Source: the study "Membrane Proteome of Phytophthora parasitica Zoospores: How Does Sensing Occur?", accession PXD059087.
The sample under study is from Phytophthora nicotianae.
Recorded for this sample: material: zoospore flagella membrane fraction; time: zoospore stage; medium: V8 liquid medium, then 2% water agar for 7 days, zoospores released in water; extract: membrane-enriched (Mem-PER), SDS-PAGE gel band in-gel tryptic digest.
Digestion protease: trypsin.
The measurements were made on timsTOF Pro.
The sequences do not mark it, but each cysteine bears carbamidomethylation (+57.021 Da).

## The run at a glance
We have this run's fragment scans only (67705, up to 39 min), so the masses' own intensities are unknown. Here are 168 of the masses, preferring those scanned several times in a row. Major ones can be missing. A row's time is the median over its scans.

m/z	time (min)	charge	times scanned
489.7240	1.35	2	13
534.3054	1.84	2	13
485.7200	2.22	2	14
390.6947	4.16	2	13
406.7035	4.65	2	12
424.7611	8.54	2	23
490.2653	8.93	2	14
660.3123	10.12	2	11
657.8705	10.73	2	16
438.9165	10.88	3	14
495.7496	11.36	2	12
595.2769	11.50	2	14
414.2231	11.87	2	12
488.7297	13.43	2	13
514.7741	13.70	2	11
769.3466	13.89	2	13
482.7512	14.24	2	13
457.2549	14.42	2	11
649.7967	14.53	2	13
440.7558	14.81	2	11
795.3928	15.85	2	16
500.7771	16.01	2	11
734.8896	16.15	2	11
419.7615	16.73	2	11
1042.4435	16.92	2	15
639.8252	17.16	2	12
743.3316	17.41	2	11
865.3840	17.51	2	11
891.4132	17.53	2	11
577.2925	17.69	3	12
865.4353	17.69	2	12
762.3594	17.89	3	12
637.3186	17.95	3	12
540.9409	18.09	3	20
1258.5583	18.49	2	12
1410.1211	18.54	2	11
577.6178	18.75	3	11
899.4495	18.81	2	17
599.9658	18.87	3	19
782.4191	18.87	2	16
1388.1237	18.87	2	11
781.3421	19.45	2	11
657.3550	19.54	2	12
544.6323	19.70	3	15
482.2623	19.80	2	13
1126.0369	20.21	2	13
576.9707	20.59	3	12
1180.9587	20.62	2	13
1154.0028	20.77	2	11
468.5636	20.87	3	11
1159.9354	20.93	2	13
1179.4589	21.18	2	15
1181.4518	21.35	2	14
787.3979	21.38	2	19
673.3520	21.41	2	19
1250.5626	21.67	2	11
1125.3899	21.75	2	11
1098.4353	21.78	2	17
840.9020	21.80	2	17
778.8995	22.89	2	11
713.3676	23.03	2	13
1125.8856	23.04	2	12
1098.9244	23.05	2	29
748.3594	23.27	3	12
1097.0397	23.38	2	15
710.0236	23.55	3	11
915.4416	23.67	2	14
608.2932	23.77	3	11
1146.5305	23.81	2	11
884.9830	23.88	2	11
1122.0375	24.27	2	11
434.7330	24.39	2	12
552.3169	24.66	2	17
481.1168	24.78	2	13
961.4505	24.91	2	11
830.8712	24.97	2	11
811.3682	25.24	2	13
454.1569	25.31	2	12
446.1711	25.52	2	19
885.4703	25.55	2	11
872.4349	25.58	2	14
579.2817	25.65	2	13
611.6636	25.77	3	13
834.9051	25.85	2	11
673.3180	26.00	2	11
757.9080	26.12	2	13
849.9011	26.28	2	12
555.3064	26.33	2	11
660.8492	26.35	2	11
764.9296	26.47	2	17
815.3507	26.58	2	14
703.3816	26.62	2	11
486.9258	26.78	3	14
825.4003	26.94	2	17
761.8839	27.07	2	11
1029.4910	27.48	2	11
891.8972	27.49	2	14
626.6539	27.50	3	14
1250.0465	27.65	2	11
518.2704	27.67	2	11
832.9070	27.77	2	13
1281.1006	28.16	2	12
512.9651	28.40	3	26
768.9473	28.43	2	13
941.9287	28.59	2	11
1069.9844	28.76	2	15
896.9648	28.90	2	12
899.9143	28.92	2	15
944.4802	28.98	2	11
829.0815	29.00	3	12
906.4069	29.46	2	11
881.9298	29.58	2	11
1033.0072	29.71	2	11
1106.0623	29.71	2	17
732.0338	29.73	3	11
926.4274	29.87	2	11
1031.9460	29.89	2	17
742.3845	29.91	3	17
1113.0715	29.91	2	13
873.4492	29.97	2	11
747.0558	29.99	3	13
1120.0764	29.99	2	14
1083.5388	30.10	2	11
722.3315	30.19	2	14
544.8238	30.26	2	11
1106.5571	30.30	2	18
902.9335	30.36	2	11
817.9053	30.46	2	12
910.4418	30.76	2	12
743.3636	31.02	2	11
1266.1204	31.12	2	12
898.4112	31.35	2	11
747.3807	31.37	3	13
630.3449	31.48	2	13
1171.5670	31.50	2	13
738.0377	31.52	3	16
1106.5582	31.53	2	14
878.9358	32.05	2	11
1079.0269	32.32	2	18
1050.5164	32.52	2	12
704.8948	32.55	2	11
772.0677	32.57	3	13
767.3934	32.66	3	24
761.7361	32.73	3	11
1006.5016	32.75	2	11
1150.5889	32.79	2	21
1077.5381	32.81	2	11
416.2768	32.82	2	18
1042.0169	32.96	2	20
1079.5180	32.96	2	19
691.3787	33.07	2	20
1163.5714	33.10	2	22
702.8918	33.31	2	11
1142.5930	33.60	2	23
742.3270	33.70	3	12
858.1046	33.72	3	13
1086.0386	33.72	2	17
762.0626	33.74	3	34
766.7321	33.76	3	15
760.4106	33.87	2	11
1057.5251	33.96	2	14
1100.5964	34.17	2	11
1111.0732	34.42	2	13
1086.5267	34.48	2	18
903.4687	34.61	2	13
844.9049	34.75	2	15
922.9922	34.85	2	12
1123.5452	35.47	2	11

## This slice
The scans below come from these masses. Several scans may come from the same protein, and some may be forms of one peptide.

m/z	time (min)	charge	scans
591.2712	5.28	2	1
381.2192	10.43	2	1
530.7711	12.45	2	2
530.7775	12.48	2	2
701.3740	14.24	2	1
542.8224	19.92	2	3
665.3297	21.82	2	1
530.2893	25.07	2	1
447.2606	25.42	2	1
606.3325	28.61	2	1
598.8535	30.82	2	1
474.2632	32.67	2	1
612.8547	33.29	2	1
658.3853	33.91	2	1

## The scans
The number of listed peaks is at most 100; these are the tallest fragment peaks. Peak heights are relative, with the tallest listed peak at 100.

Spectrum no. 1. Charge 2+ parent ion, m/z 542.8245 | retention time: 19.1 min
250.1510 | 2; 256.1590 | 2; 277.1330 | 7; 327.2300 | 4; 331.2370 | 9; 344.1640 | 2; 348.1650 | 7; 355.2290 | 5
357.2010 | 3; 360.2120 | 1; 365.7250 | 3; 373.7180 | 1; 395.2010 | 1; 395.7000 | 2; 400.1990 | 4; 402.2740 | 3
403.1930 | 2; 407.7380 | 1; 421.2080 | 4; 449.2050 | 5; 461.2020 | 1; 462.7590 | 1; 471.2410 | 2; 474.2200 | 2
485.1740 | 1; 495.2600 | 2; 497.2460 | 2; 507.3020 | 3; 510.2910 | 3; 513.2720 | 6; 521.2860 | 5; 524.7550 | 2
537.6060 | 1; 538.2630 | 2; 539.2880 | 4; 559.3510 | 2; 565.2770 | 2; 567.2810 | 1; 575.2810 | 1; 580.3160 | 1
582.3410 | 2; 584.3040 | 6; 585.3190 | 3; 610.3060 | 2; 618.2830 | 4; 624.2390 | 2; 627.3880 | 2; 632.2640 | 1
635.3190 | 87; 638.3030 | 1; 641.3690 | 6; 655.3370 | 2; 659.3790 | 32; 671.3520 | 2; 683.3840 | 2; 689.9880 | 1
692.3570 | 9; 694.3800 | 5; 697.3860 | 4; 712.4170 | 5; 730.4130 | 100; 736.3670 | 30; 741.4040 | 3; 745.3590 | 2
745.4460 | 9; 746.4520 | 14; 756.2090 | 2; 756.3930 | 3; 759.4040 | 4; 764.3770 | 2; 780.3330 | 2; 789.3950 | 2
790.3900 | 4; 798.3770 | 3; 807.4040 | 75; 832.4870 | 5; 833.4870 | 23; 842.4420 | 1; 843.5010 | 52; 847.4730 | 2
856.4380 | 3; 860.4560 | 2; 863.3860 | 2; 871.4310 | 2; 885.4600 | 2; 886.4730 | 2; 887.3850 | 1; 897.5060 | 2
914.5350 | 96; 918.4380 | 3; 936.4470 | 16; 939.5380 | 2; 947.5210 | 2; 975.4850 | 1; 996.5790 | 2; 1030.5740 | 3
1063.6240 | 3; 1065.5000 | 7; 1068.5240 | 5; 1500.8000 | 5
Ranked matches:
1) AVALAQEAALK [99%]
From: Golgi to ER traffic protein 4 (L917_15364, W2KIH2)
Annotation:
y3	331.2370
y7-NH3 2+	357.2010
y4	402.2740
y10 2+	507.3020
y6-H2O	641.3690
y6	659.3790
b7	683.3840
y7	730.4130
y8	843.5010
y9-NH3	897.5060
y9	914.5350
y10-NH3	996.5790
Probably mixed in: FEATPSFER/2 at m/z 542.26, with b4 449.2050, y4 538.2630, y5 635.3190, y6 736.3670, y7 807.4040, y8 936.4470

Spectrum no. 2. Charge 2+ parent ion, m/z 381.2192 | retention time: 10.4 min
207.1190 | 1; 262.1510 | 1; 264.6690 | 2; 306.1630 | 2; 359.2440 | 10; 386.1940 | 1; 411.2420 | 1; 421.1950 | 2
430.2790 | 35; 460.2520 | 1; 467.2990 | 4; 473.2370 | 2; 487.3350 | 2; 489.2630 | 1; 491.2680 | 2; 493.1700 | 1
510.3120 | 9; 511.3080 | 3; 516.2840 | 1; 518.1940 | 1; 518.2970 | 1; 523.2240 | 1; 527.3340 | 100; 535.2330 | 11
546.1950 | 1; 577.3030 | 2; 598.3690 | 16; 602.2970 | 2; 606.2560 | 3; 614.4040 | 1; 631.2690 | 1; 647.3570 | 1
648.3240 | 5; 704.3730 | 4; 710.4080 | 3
Ranked matches:
1) YAPALAR [99%]
From: Golgi to ER traffic protein 4 (L917_15364, W2KIH2)
Annotation:
y3	359.2440
y4	430.2790
b5	516.2840
y5	527.3340
y6	598.3690

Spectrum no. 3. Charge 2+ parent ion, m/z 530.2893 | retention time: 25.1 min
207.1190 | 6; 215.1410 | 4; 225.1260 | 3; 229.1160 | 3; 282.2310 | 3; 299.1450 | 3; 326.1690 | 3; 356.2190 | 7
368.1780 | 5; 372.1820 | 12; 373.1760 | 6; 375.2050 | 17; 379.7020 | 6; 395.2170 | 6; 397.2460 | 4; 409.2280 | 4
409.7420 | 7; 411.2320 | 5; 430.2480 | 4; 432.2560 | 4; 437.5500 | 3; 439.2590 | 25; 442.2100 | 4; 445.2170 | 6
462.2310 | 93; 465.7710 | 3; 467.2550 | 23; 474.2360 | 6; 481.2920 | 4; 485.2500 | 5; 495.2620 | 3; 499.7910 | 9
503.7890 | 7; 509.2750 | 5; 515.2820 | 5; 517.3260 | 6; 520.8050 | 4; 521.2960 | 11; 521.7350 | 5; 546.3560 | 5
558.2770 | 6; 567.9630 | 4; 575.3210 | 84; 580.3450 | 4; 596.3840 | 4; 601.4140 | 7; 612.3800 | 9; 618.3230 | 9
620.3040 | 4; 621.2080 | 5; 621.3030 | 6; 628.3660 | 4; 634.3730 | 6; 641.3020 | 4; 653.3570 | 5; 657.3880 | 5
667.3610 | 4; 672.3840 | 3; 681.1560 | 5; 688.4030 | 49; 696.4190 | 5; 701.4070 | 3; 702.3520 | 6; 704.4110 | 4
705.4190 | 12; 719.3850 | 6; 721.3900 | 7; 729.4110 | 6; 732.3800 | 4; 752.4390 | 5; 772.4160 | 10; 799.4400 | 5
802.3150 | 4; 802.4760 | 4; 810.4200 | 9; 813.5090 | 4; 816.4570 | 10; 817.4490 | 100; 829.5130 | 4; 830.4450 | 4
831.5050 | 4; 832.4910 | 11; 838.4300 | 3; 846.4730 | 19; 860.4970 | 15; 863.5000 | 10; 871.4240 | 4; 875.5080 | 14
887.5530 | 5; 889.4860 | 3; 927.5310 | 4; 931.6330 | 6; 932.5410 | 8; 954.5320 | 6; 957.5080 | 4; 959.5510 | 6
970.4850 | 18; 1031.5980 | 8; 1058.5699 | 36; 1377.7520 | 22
Ranked matches:
1) ELEILSAER [98%]
From: Aminopeptidase N (AM587_10005837, A0A0W8CAR2)
Annotation:
a2	215.1410
b2-H2O	225.1260
int. LEI	356.2190
b3	372.1820
y3	375.2050
y7 2+	409.2280
y4	462.2310
y8 2+	465.7710
b4-H2O	467.2550
prec-H2O 2+	521.2960
y5	575.3210
b5-H2O	580.3450
y6	688.4030
y7-H2O	799.4400
y7	817.4490

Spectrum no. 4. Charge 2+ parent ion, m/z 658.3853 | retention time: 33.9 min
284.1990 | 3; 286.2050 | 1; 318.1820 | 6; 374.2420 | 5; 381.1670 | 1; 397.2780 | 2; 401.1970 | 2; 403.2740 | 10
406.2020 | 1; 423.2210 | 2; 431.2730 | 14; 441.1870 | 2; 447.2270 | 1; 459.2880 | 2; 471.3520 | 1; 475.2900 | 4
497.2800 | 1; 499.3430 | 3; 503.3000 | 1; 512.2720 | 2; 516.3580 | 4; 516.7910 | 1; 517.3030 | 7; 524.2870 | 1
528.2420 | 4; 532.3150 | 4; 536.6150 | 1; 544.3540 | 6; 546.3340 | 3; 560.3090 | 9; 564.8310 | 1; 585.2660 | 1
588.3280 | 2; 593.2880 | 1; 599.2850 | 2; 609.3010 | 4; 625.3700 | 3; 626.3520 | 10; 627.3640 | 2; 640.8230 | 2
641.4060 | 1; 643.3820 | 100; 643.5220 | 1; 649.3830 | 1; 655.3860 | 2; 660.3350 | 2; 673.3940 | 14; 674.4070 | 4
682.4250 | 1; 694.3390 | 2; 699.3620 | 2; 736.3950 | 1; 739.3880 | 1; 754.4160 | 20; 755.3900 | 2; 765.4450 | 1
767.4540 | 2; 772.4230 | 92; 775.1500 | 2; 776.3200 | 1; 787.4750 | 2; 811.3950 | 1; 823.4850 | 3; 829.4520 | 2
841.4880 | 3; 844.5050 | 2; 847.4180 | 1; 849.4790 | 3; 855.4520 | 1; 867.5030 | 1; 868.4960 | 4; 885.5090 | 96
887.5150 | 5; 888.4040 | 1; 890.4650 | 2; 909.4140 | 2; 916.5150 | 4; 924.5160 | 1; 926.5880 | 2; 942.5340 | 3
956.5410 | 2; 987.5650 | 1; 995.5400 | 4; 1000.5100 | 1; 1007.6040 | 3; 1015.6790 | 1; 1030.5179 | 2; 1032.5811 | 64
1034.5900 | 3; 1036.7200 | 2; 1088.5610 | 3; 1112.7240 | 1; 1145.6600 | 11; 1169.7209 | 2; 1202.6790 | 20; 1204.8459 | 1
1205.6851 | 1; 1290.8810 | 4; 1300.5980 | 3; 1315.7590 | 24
Ranked matches:
1) IGLFLEPATLNK [99%]
From: Pentacotripeptide-repeat region of PRORP domain-containing protein (AM587_10016617, W2HAM1)
Annotation:
b3	284.1990
int. GLF	318.1820
y3	374.2420
a4	403.2740
b4	431.2730
y4	475.2900
a5	516.3580
y9 2+	516.7910
b5	544.3540
y5	546.3340
y6-H2O	625.3700
y6-NH3	626.3520
y6	643.3820
prec-H2O 2+	649.3830
b6-H2O	655.3860
b6	673.3940
y7-H2O	754.4160
y7-NH3	755.3900
y7	772.4230
b8-H2O	823.4850
b8	841.4880
y8-H2O	867.5030
y8	885.5090
b9-H2O	924.5160
b9	942.5340
y9	1032.5811
y10	1145.6600
y11	1202.6790

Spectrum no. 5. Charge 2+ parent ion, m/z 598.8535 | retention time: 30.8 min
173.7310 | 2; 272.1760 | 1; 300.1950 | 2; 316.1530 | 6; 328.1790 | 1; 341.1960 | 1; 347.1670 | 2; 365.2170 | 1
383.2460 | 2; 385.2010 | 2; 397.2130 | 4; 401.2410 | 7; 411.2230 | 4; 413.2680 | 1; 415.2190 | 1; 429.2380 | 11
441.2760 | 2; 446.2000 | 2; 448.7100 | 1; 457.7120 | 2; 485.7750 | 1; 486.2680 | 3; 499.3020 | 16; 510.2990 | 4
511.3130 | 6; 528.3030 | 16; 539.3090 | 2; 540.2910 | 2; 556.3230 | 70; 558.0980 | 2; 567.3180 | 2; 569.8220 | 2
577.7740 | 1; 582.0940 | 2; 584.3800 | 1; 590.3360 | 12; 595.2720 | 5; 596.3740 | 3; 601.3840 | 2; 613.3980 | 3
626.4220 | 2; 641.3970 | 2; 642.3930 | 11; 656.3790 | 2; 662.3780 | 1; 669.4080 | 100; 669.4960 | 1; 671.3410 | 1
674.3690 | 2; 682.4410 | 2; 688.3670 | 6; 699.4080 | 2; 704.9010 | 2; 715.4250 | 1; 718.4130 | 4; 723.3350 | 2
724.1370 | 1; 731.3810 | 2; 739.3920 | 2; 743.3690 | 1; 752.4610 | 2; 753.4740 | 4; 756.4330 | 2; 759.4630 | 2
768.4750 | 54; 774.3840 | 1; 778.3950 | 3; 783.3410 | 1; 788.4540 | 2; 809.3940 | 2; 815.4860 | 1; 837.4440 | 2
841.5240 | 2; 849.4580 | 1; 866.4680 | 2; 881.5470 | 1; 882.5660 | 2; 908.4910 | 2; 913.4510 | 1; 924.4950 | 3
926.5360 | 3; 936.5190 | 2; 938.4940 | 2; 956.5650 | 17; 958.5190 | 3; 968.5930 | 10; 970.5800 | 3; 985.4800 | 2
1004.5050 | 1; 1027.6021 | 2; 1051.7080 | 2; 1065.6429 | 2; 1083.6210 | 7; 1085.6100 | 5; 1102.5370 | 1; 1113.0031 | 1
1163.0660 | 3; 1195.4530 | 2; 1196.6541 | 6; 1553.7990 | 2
Ranked matches:
1) LDSLVIGPGLGR [99%]
From: ATP-dependent (S)-NAD(P)H-hydrate dehydratase (L916_18233, W2I4L6)
Annotation:
int. SLV	300.1950
b3	316.1530
a4	401.2410
b4-H2O	411.2230
int. DSLV	415.2190
b4	429.2380
y9 2+	441.2760
y5	499.3020
b5-H2O	510.2990
b5	528.3030
y6	556.3230
prec-NH3 2+	590.3360
a6	613.3980
b6	641.3970
y7	669.4080
y8	768.4750
y9	881.5470
y10	968.5930
y11	1083.6210

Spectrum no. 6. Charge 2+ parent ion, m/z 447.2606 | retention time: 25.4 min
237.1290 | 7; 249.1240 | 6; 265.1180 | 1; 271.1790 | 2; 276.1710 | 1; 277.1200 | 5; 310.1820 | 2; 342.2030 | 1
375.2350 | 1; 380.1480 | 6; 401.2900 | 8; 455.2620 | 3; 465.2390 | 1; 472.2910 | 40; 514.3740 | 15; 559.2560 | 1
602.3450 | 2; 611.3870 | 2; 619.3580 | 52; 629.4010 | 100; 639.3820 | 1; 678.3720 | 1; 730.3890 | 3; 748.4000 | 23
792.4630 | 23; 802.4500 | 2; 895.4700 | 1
Ranked matches:
1) TYDILIR [95%]
From: Pentacotripeptide-repeat region of PRORP domain-containing protein (AM587_10016617, W2HAM1)
Annotation:
a2	237.1290
b2	265.1180
y2-NH3	271.1790
int. DIL	342.2030
b3	380.1480
y3	401.2900
y4	514.3740
y5-H2O	611.3870
y5	629.4010
y6	792.4630
Probably mixed in: FEFPVTR/2 at m/z 448.24, with b2 277.1200, y3 375.2350, y4 472.2910, y5 619.3580, y6 748.4000

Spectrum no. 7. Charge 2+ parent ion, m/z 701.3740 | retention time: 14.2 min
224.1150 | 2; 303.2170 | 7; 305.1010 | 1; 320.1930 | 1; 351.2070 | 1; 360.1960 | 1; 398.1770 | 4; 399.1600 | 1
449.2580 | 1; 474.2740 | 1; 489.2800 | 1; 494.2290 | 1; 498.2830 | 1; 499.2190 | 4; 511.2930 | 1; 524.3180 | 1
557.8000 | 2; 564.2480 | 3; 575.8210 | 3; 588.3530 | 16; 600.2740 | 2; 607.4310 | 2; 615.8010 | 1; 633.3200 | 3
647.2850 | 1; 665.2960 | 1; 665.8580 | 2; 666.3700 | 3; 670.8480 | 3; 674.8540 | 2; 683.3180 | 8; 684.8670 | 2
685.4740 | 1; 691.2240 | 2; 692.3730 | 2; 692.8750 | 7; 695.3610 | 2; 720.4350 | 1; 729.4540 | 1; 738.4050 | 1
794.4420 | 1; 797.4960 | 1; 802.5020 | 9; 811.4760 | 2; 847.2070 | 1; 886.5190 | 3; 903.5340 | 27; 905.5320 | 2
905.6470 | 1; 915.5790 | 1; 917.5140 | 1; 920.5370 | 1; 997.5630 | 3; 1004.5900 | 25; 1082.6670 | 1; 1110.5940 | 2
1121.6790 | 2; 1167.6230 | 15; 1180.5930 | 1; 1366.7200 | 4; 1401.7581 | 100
Ranked matches:
1) AYYTTTIVADKR [99%]
From: Aminopeptidase N (AM587_10005837, A0A0W8CAR2)
Annotation:
y2	303.2170
b3	398.1770
y4	489.2800
b4	499.2190
y10-NH3 2+	575.8210
y5	588.3530
b5	600.2740
y11 2+	665.8580
b6-H2O	683.3180
prec-H2O 2+	692.3730
prec-NH3 2+	692.8750
y8-NH3	886.5190
y8	903.5340
y9	1004.5900
y10	1167.6230
prec	1401.7581

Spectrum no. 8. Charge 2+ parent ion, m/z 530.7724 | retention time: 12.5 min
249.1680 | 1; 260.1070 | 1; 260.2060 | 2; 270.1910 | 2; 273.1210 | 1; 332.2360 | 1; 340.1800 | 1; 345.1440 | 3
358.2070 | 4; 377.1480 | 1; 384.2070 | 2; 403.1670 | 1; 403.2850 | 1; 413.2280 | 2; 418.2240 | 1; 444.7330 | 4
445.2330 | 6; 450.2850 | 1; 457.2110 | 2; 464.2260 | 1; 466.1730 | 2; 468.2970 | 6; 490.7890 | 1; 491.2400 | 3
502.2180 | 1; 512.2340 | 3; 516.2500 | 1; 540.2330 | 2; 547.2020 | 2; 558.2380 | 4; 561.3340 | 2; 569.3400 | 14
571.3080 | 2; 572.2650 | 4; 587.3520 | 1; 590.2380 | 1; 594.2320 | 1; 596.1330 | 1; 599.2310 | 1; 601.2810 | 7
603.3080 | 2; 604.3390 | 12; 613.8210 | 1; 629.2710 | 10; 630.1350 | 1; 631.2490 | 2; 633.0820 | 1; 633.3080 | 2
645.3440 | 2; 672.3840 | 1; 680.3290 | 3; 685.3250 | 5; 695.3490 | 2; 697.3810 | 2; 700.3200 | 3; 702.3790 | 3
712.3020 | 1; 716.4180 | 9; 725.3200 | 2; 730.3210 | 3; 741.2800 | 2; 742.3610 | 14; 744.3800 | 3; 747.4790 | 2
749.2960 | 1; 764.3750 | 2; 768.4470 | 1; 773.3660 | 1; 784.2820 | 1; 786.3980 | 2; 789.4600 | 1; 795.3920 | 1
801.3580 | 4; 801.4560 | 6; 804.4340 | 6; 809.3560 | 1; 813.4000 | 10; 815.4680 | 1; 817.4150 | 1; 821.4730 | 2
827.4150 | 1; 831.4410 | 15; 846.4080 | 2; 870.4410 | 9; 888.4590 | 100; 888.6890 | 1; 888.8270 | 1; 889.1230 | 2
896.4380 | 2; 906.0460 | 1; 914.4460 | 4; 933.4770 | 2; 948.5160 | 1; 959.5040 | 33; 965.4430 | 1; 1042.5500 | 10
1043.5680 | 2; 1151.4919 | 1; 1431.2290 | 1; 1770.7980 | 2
Ranked matches:
1) TAGDFTHALK [90%]
From: Golgi to ER traffic protein 4 (L917_15364, W2KIH2)
Annotation:
b4	345.1440
y8 2+	444.7330
y4-H2O	450.2850
y4	468.2970
y5	569.3400
b7-H2O	712.3020
y6	716.4180
b7	730.3210
a8	773.3660
b8	801.3580
y7	831.4410
y8-H2O	870.4410
y8	888.4590
b9-H2O	896.4380
b9	914.4460
y9	959.5040

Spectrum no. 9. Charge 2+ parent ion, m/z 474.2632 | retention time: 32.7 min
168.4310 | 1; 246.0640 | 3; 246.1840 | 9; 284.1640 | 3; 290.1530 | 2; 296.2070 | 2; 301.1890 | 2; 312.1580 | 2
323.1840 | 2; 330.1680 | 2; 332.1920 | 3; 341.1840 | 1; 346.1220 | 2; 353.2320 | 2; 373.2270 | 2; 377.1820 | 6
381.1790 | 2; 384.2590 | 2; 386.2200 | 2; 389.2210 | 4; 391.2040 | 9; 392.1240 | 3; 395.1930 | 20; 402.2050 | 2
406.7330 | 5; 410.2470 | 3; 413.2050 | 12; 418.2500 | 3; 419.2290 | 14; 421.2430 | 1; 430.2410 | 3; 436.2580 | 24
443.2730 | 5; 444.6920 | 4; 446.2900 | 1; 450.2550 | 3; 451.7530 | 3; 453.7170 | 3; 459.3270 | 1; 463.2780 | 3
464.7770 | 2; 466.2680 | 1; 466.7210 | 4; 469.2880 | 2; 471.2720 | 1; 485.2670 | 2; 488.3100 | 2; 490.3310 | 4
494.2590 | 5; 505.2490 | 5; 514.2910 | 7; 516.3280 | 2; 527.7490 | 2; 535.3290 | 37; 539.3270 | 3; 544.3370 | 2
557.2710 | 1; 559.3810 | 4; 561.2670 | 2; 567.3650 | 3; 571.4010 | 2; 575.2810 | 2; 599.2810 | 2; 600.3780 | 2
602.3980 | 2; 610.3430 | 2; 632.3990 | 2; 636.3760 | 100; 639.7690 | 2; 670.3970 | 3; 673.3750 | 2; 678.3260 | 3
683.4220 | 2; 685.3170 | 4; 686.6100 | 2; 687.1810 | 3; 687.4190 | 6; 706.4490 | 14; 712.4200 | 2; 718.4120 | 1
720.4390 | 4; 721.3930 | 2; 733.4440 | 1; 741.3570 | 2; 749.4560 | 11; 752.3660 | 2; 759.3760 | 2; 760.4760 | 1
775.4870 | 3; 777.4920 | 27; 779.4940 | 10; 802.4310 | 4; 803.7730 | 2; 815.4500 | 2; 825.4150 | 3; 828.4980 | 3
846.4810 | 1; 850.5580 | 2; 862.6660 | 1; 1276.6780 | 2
Ranked matches: none found

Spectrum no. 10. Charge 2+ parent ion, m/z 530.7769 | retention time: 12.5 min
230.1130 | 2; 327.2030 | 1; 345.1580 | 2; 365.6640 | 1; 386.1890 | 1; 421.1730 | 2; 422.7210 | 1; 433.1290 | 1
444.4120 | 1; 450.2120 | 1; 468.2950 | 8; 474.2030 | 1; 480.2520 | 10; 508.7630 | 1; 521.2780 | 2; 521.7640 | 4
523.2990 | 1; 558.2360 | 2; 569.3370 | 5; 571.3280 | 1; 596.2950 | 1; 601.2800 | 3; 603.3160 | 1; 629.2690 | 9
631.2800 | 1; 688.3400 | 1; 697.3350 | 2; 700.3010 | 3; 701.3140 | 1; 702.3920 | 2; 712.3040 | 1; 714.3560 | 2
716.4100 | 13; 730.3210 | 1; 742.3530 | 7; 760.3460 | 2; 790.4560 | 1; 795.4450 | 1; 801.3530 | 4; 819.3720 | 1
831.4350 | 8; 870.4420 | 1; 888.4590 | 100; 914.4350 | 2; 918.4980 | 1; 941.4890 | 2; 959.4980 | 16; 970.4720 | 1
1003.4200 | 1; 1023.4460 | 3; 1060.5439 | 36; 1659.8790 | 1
Same precursor as scan 8 and at about the same time. Recurring here: scan 8's b8, b9, y4, y5, y6, y7, y8 and y9.
Ranked matches:
1) TAGDFTHALK [99%]
From: Golgi to ER traffic protein 4 (L917_15364, W2KIH2)
Annotation:
b3	230.1130
b7 2+	365.6640
int. GDFT	421.1730
y4	468.2950
b5-H2O	474.2030
y9 2+	480.2520
prec-H2O 2+	521.7640
y5	569.3370
b7-H2O	712.3040
y6	716.4100
b7	730.3210
b8	801.3530
y7	831.4350
y8-H2O	870.4420
y8	888.4590
b9	914.4350
y9-H2O	941.4890
y9	959.4980
prec	1060.5439

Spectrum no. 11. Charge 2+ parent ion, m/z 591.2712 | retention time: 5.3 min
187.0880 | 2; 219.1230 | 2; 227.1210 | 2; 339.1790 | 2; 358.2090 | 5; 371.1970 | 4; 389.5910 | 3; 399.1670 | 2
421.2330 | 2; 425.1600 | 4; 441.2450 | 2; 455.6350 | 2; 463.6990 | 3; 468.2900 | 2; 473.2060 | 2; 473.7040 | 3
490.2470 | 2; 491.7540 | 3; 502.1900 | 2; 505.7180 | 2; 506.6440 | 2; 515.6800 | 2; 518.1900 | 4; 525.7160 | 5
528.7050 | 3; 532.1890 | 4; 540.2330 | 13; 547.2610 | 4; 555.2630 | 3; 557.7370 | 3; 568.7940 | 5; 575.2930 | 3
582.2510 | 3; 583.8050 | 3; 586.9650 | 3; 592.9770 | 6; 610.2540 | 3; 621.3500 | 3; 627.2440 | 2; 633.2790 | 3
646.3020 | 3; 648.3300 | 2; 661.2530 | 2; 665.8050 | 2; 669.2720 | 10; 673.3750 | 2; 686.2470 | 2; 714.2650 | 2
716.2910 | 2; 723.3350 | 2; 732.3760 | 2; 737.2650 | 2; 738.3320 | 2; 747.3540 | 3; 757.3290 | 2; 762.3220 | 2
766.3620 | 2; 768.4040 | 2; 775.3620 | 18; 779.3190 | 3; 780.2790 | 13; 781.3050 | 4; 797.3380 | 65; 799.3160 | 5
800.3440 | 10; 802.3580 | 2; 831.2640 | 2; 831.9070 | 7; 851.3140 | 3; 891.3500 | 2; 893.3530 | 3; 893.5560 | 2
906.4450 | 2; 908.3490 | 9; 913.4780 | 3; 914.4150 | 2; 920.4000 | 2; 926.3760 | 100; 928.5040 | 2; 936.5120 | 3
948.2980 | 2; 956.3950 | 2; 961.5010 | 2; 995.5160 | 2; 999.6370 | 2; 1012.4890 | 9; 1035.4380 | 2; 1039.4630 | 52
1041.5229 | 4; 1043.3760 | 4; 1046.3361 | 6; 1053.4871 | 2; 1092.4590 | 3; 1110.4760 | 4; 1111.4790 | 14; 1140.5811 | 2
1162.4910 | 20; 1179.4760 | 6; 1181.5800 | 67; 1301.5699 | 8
Ranked matches:
1) AAIEQEDYDK [99%]
From: Pentacotripeptide-repeat region of PRORP domain-containing protein (AM587_10016617, W2HAM1)
Annotation:
y6 2+	399.1670
y7 2+	463.6990
y4	540.2330
y5	669.2720
b7	757.3290
y6-H2O	779.3190
y6	797.3380
y7-H2O	908.3490
b8	920.4000
y7	926.3760
b9	1035.4380
y8	1039.4630
y9	1110.4760

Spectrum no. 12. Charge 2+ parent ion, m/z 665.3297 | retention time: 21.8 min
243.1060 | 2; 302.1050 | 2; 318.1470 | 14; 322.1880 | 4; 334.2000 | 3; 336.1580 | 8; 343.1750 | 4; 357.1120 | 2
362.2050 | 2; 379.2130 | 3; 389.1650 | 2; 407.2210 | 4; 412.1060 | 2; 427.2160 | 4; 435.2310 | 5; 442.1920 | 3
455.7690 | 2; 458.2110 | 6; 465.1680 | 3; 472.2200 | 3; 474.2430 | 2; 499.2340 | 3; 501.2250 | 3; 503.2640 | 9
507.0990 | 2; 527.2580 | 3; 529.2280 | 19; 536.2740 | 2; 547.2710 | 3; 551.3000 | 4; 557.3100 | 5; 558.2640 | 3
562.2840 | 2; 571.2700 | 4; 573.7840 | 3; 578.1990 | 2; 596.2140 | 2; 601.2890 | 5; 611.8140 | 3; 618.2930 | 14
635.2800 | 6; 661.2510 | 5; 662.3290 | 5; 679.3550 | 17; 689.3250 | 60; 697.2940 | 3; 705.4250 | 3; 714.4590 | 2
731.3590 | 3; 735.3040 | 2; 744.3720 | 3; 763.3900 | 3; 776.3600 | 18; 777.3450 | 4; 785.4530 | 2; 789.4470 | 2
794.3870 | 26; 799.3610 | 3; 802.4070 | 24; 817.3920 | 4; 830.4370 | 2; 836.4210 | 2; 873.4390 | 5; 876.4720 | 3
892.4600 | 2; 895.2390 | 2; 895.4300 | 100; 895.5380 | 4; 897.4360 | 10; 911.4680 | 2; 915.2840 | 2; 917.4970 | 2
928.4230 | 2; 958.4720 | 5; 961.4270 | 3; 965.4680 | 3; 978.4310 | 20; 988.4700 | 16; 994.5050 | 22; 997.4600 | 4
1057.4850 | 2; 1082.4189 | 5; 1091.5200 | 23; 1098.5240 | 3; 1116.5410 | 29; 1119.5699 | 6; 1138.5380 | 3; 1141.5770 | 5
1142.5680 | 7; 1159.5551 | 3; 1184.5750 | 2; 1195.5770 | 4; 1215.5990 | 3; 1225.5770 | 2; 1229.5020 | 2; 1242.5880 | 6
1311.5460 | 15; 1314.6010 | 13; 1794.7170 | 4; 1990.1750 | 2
Ranked matches:
1) STFVTDQATGFR [99%]
From: Aminopeptidase N (AM587_10005837, A0A0W8CAR2)
Annotation:
b3-H2O	318.1470
y2	322.1880
b3	336.1580
y3	379.2130
b4	435.2310
b5	536.2740
y5	551.3000
y10-H2O 2+	562.2840
y6-NH3	662.3290
y6	679.3550
y7-H2O	776.3600
y7-NH3	777.3450
y7	794.3870
y8	895.4300
y9	994.5050
y10	1141.5770
y11-NH3	1225.5770

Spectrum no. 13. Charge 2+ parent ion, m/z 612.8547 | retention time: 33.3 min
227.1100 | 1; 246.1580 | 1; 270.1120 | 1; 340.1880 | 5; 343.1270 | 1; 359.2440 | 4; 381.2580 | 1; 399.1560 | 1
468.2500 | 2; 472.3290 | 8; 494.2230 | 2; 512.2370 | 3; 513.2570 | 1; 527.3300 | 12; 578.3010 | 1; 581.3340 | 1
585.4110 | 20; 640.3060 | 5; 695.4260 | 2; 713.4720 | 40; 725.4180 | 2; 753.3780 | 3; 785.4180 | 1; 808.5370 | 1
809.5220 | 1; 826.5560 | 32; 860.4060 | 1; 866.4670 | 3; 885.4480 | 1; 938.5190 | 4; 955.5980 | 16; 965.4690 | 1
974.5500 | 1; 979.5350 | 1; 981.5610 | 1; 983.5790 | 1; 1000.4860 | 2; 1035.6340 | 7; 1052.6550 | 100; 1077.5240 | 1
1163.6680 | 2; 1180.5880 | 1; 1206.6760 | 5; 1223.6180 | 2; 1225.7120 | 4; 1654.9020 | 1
Ranked matches:
1) GDPELQLLLAR [99%]
From: Golgi to ER traffic protein 4 (L917_15364, W2KIH2)
Annotation:
y2	246.1580
b3	270.1120
int. PEL	340.1880
y3	359.2440
b4	399.1560
int. PELQ	468.2500
y4	472.3290
b5-H2O	494.2230
b5	512.2370
int. PELQL	581.3340
y5	585.4110
b6	640.3060
y6	713.4720
b7	753.3780
y7-NH3	809.5220
y7	826.5560
b8	866.4670
y8	955.5980
b9	979.5350
y9-NH3	1035.6340
y9	1052.6550

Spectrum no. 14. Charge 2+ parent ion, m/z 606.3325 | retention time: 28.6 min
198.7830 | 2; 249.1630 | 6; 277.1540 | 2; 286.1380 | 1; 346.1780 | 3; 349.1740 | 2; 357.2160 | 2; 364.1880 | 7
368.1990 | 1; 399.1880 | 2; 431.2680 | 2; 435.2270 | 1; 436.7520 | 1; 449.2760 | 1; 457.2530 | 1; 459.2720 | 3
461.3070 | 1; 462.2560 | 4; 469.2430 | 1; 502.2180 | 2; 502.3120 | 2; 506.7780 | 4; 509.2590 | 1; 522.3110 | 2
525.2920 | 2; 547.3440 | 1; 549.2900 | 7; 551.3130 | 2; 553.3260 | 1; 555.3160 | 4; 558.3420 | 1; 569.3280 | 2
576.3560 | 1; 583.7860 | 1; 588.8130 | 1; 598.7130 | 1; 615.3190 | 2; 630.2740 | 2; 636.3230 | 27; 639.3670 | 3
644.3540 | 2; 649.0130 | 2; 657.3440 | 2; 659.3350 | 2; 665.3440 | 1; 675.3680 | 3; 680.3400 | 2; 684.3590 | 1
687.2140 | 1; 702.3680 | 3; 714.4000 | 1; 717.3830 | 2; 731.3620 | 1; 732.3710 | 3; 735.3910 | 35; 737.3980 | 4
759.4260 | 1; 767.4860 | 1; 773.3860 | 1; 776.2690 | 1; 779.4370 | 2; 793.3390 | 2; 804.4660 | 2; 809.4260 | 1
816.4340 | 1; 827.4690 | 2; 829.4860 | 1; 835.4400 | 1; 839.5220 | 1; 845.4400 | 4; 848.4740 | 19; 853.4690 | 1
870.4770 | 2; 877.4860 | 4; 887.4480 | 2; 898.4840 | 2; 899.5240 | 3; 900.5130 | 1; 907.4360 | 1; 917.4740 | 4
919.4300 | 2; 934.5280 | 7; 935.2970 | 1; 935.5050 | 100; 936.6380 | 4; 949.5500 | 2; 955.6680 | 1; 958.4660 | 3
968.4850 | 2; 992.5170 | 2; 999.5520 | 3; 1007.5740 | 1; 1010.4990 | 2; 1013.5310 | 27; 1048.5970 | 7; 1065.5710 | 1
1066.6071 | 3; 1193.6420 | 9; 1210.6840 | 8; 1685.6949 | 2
Ranked matches:
1) YISIVSSLDSK [99%]
From: Aminopeptidase N (AM587_10005837, A0A0W8CAR2)
Annotation:
a2	249.1630
b2	277.1540
b3-H2O	346.1780
y3	349.1740
b3	364.1880
y7 2+	368.1990
y4	462.2560
y5	549.2900
y6	636.3230
y7-H2O	717.3830
y7	735.3910
y8	848.4740
y9	935.5050
y10	1048.5970

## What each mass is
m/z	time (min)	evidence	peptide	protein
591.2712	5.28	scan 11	AAIEQEDYDK	Pentacotripeptide-repeat region of PRORP domain-containing protein (W2HAM1)
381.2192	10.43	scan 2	YAPALAR	Golgi to ER traffic protein 4 (W2KIH2)
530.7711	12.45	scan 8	TAGDFTHALK	Golgi to ER traffic protein 4 (W2KIH2)
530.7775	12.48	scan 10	TAGDFTHALK	Golgi to ER traffic protein 4 (W2KIH2)
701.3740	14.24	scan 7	AYYTTTIVADKR	Aminopeptidase N (A0A0W8CAR2)
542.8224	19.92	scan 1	AVALAQEAALK	Golgi to ER traffic protein 4 (W2KIH2)
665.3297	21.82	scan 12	STFVTDQATGFR	Aminopeptidase N (A0A0W8CAR2)
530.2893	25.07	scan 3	ELEILSAER	Aminopeptidase N (A0A0W8CAR2)
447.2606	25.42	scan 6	TYDILIR	Pentacotripeptide-repeat region of PRORP domain-containing protein (W2HAM1)
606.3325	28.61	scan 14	YISIVSSLDSK	Aminopeptidase N (A0A0W8CAR2)
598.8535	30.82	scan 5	LDSLVIGPGLGR	ATP-dependent (S)-NAD(P)H-hydrate dehydratase (W2I4L6)
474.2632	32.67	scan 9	unlabelled	-
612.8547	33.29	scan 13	GDPELQLLLAR	Golgi to ER traffic protein 4 (W2KIH2)
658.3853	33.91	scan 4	IGLFLEPATLNK	Pentacotripeptide-repeat region of PRORP domain-containing protein (W2HAM1)

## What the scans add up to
- Scans 1, 2, 8, 10 and 13: 4 peptides of Golgi to ER traffic protein 4 (L917_15364, W2KIH2). These scans cover residues 73-83, 156-166, 170-179 and 274-280 of its 316 residues.
- Scans 3, 7, 12 and 14: 4 peptides of Aminopeptidase N (AM587_10005837, A0A0W8CAR2). These scans cover residues 231-239, 344-355, 1010-1021 and 1053-1063 of its 1177 residues.
- Scans 4, 6 and 11: 3 peptides of Pentacotripeptide-repeat region of PRORP domain-containing protein (AM587_10016617, W2HAM1). These scans cover residues 125-136 and 169-185 of its 243 residues.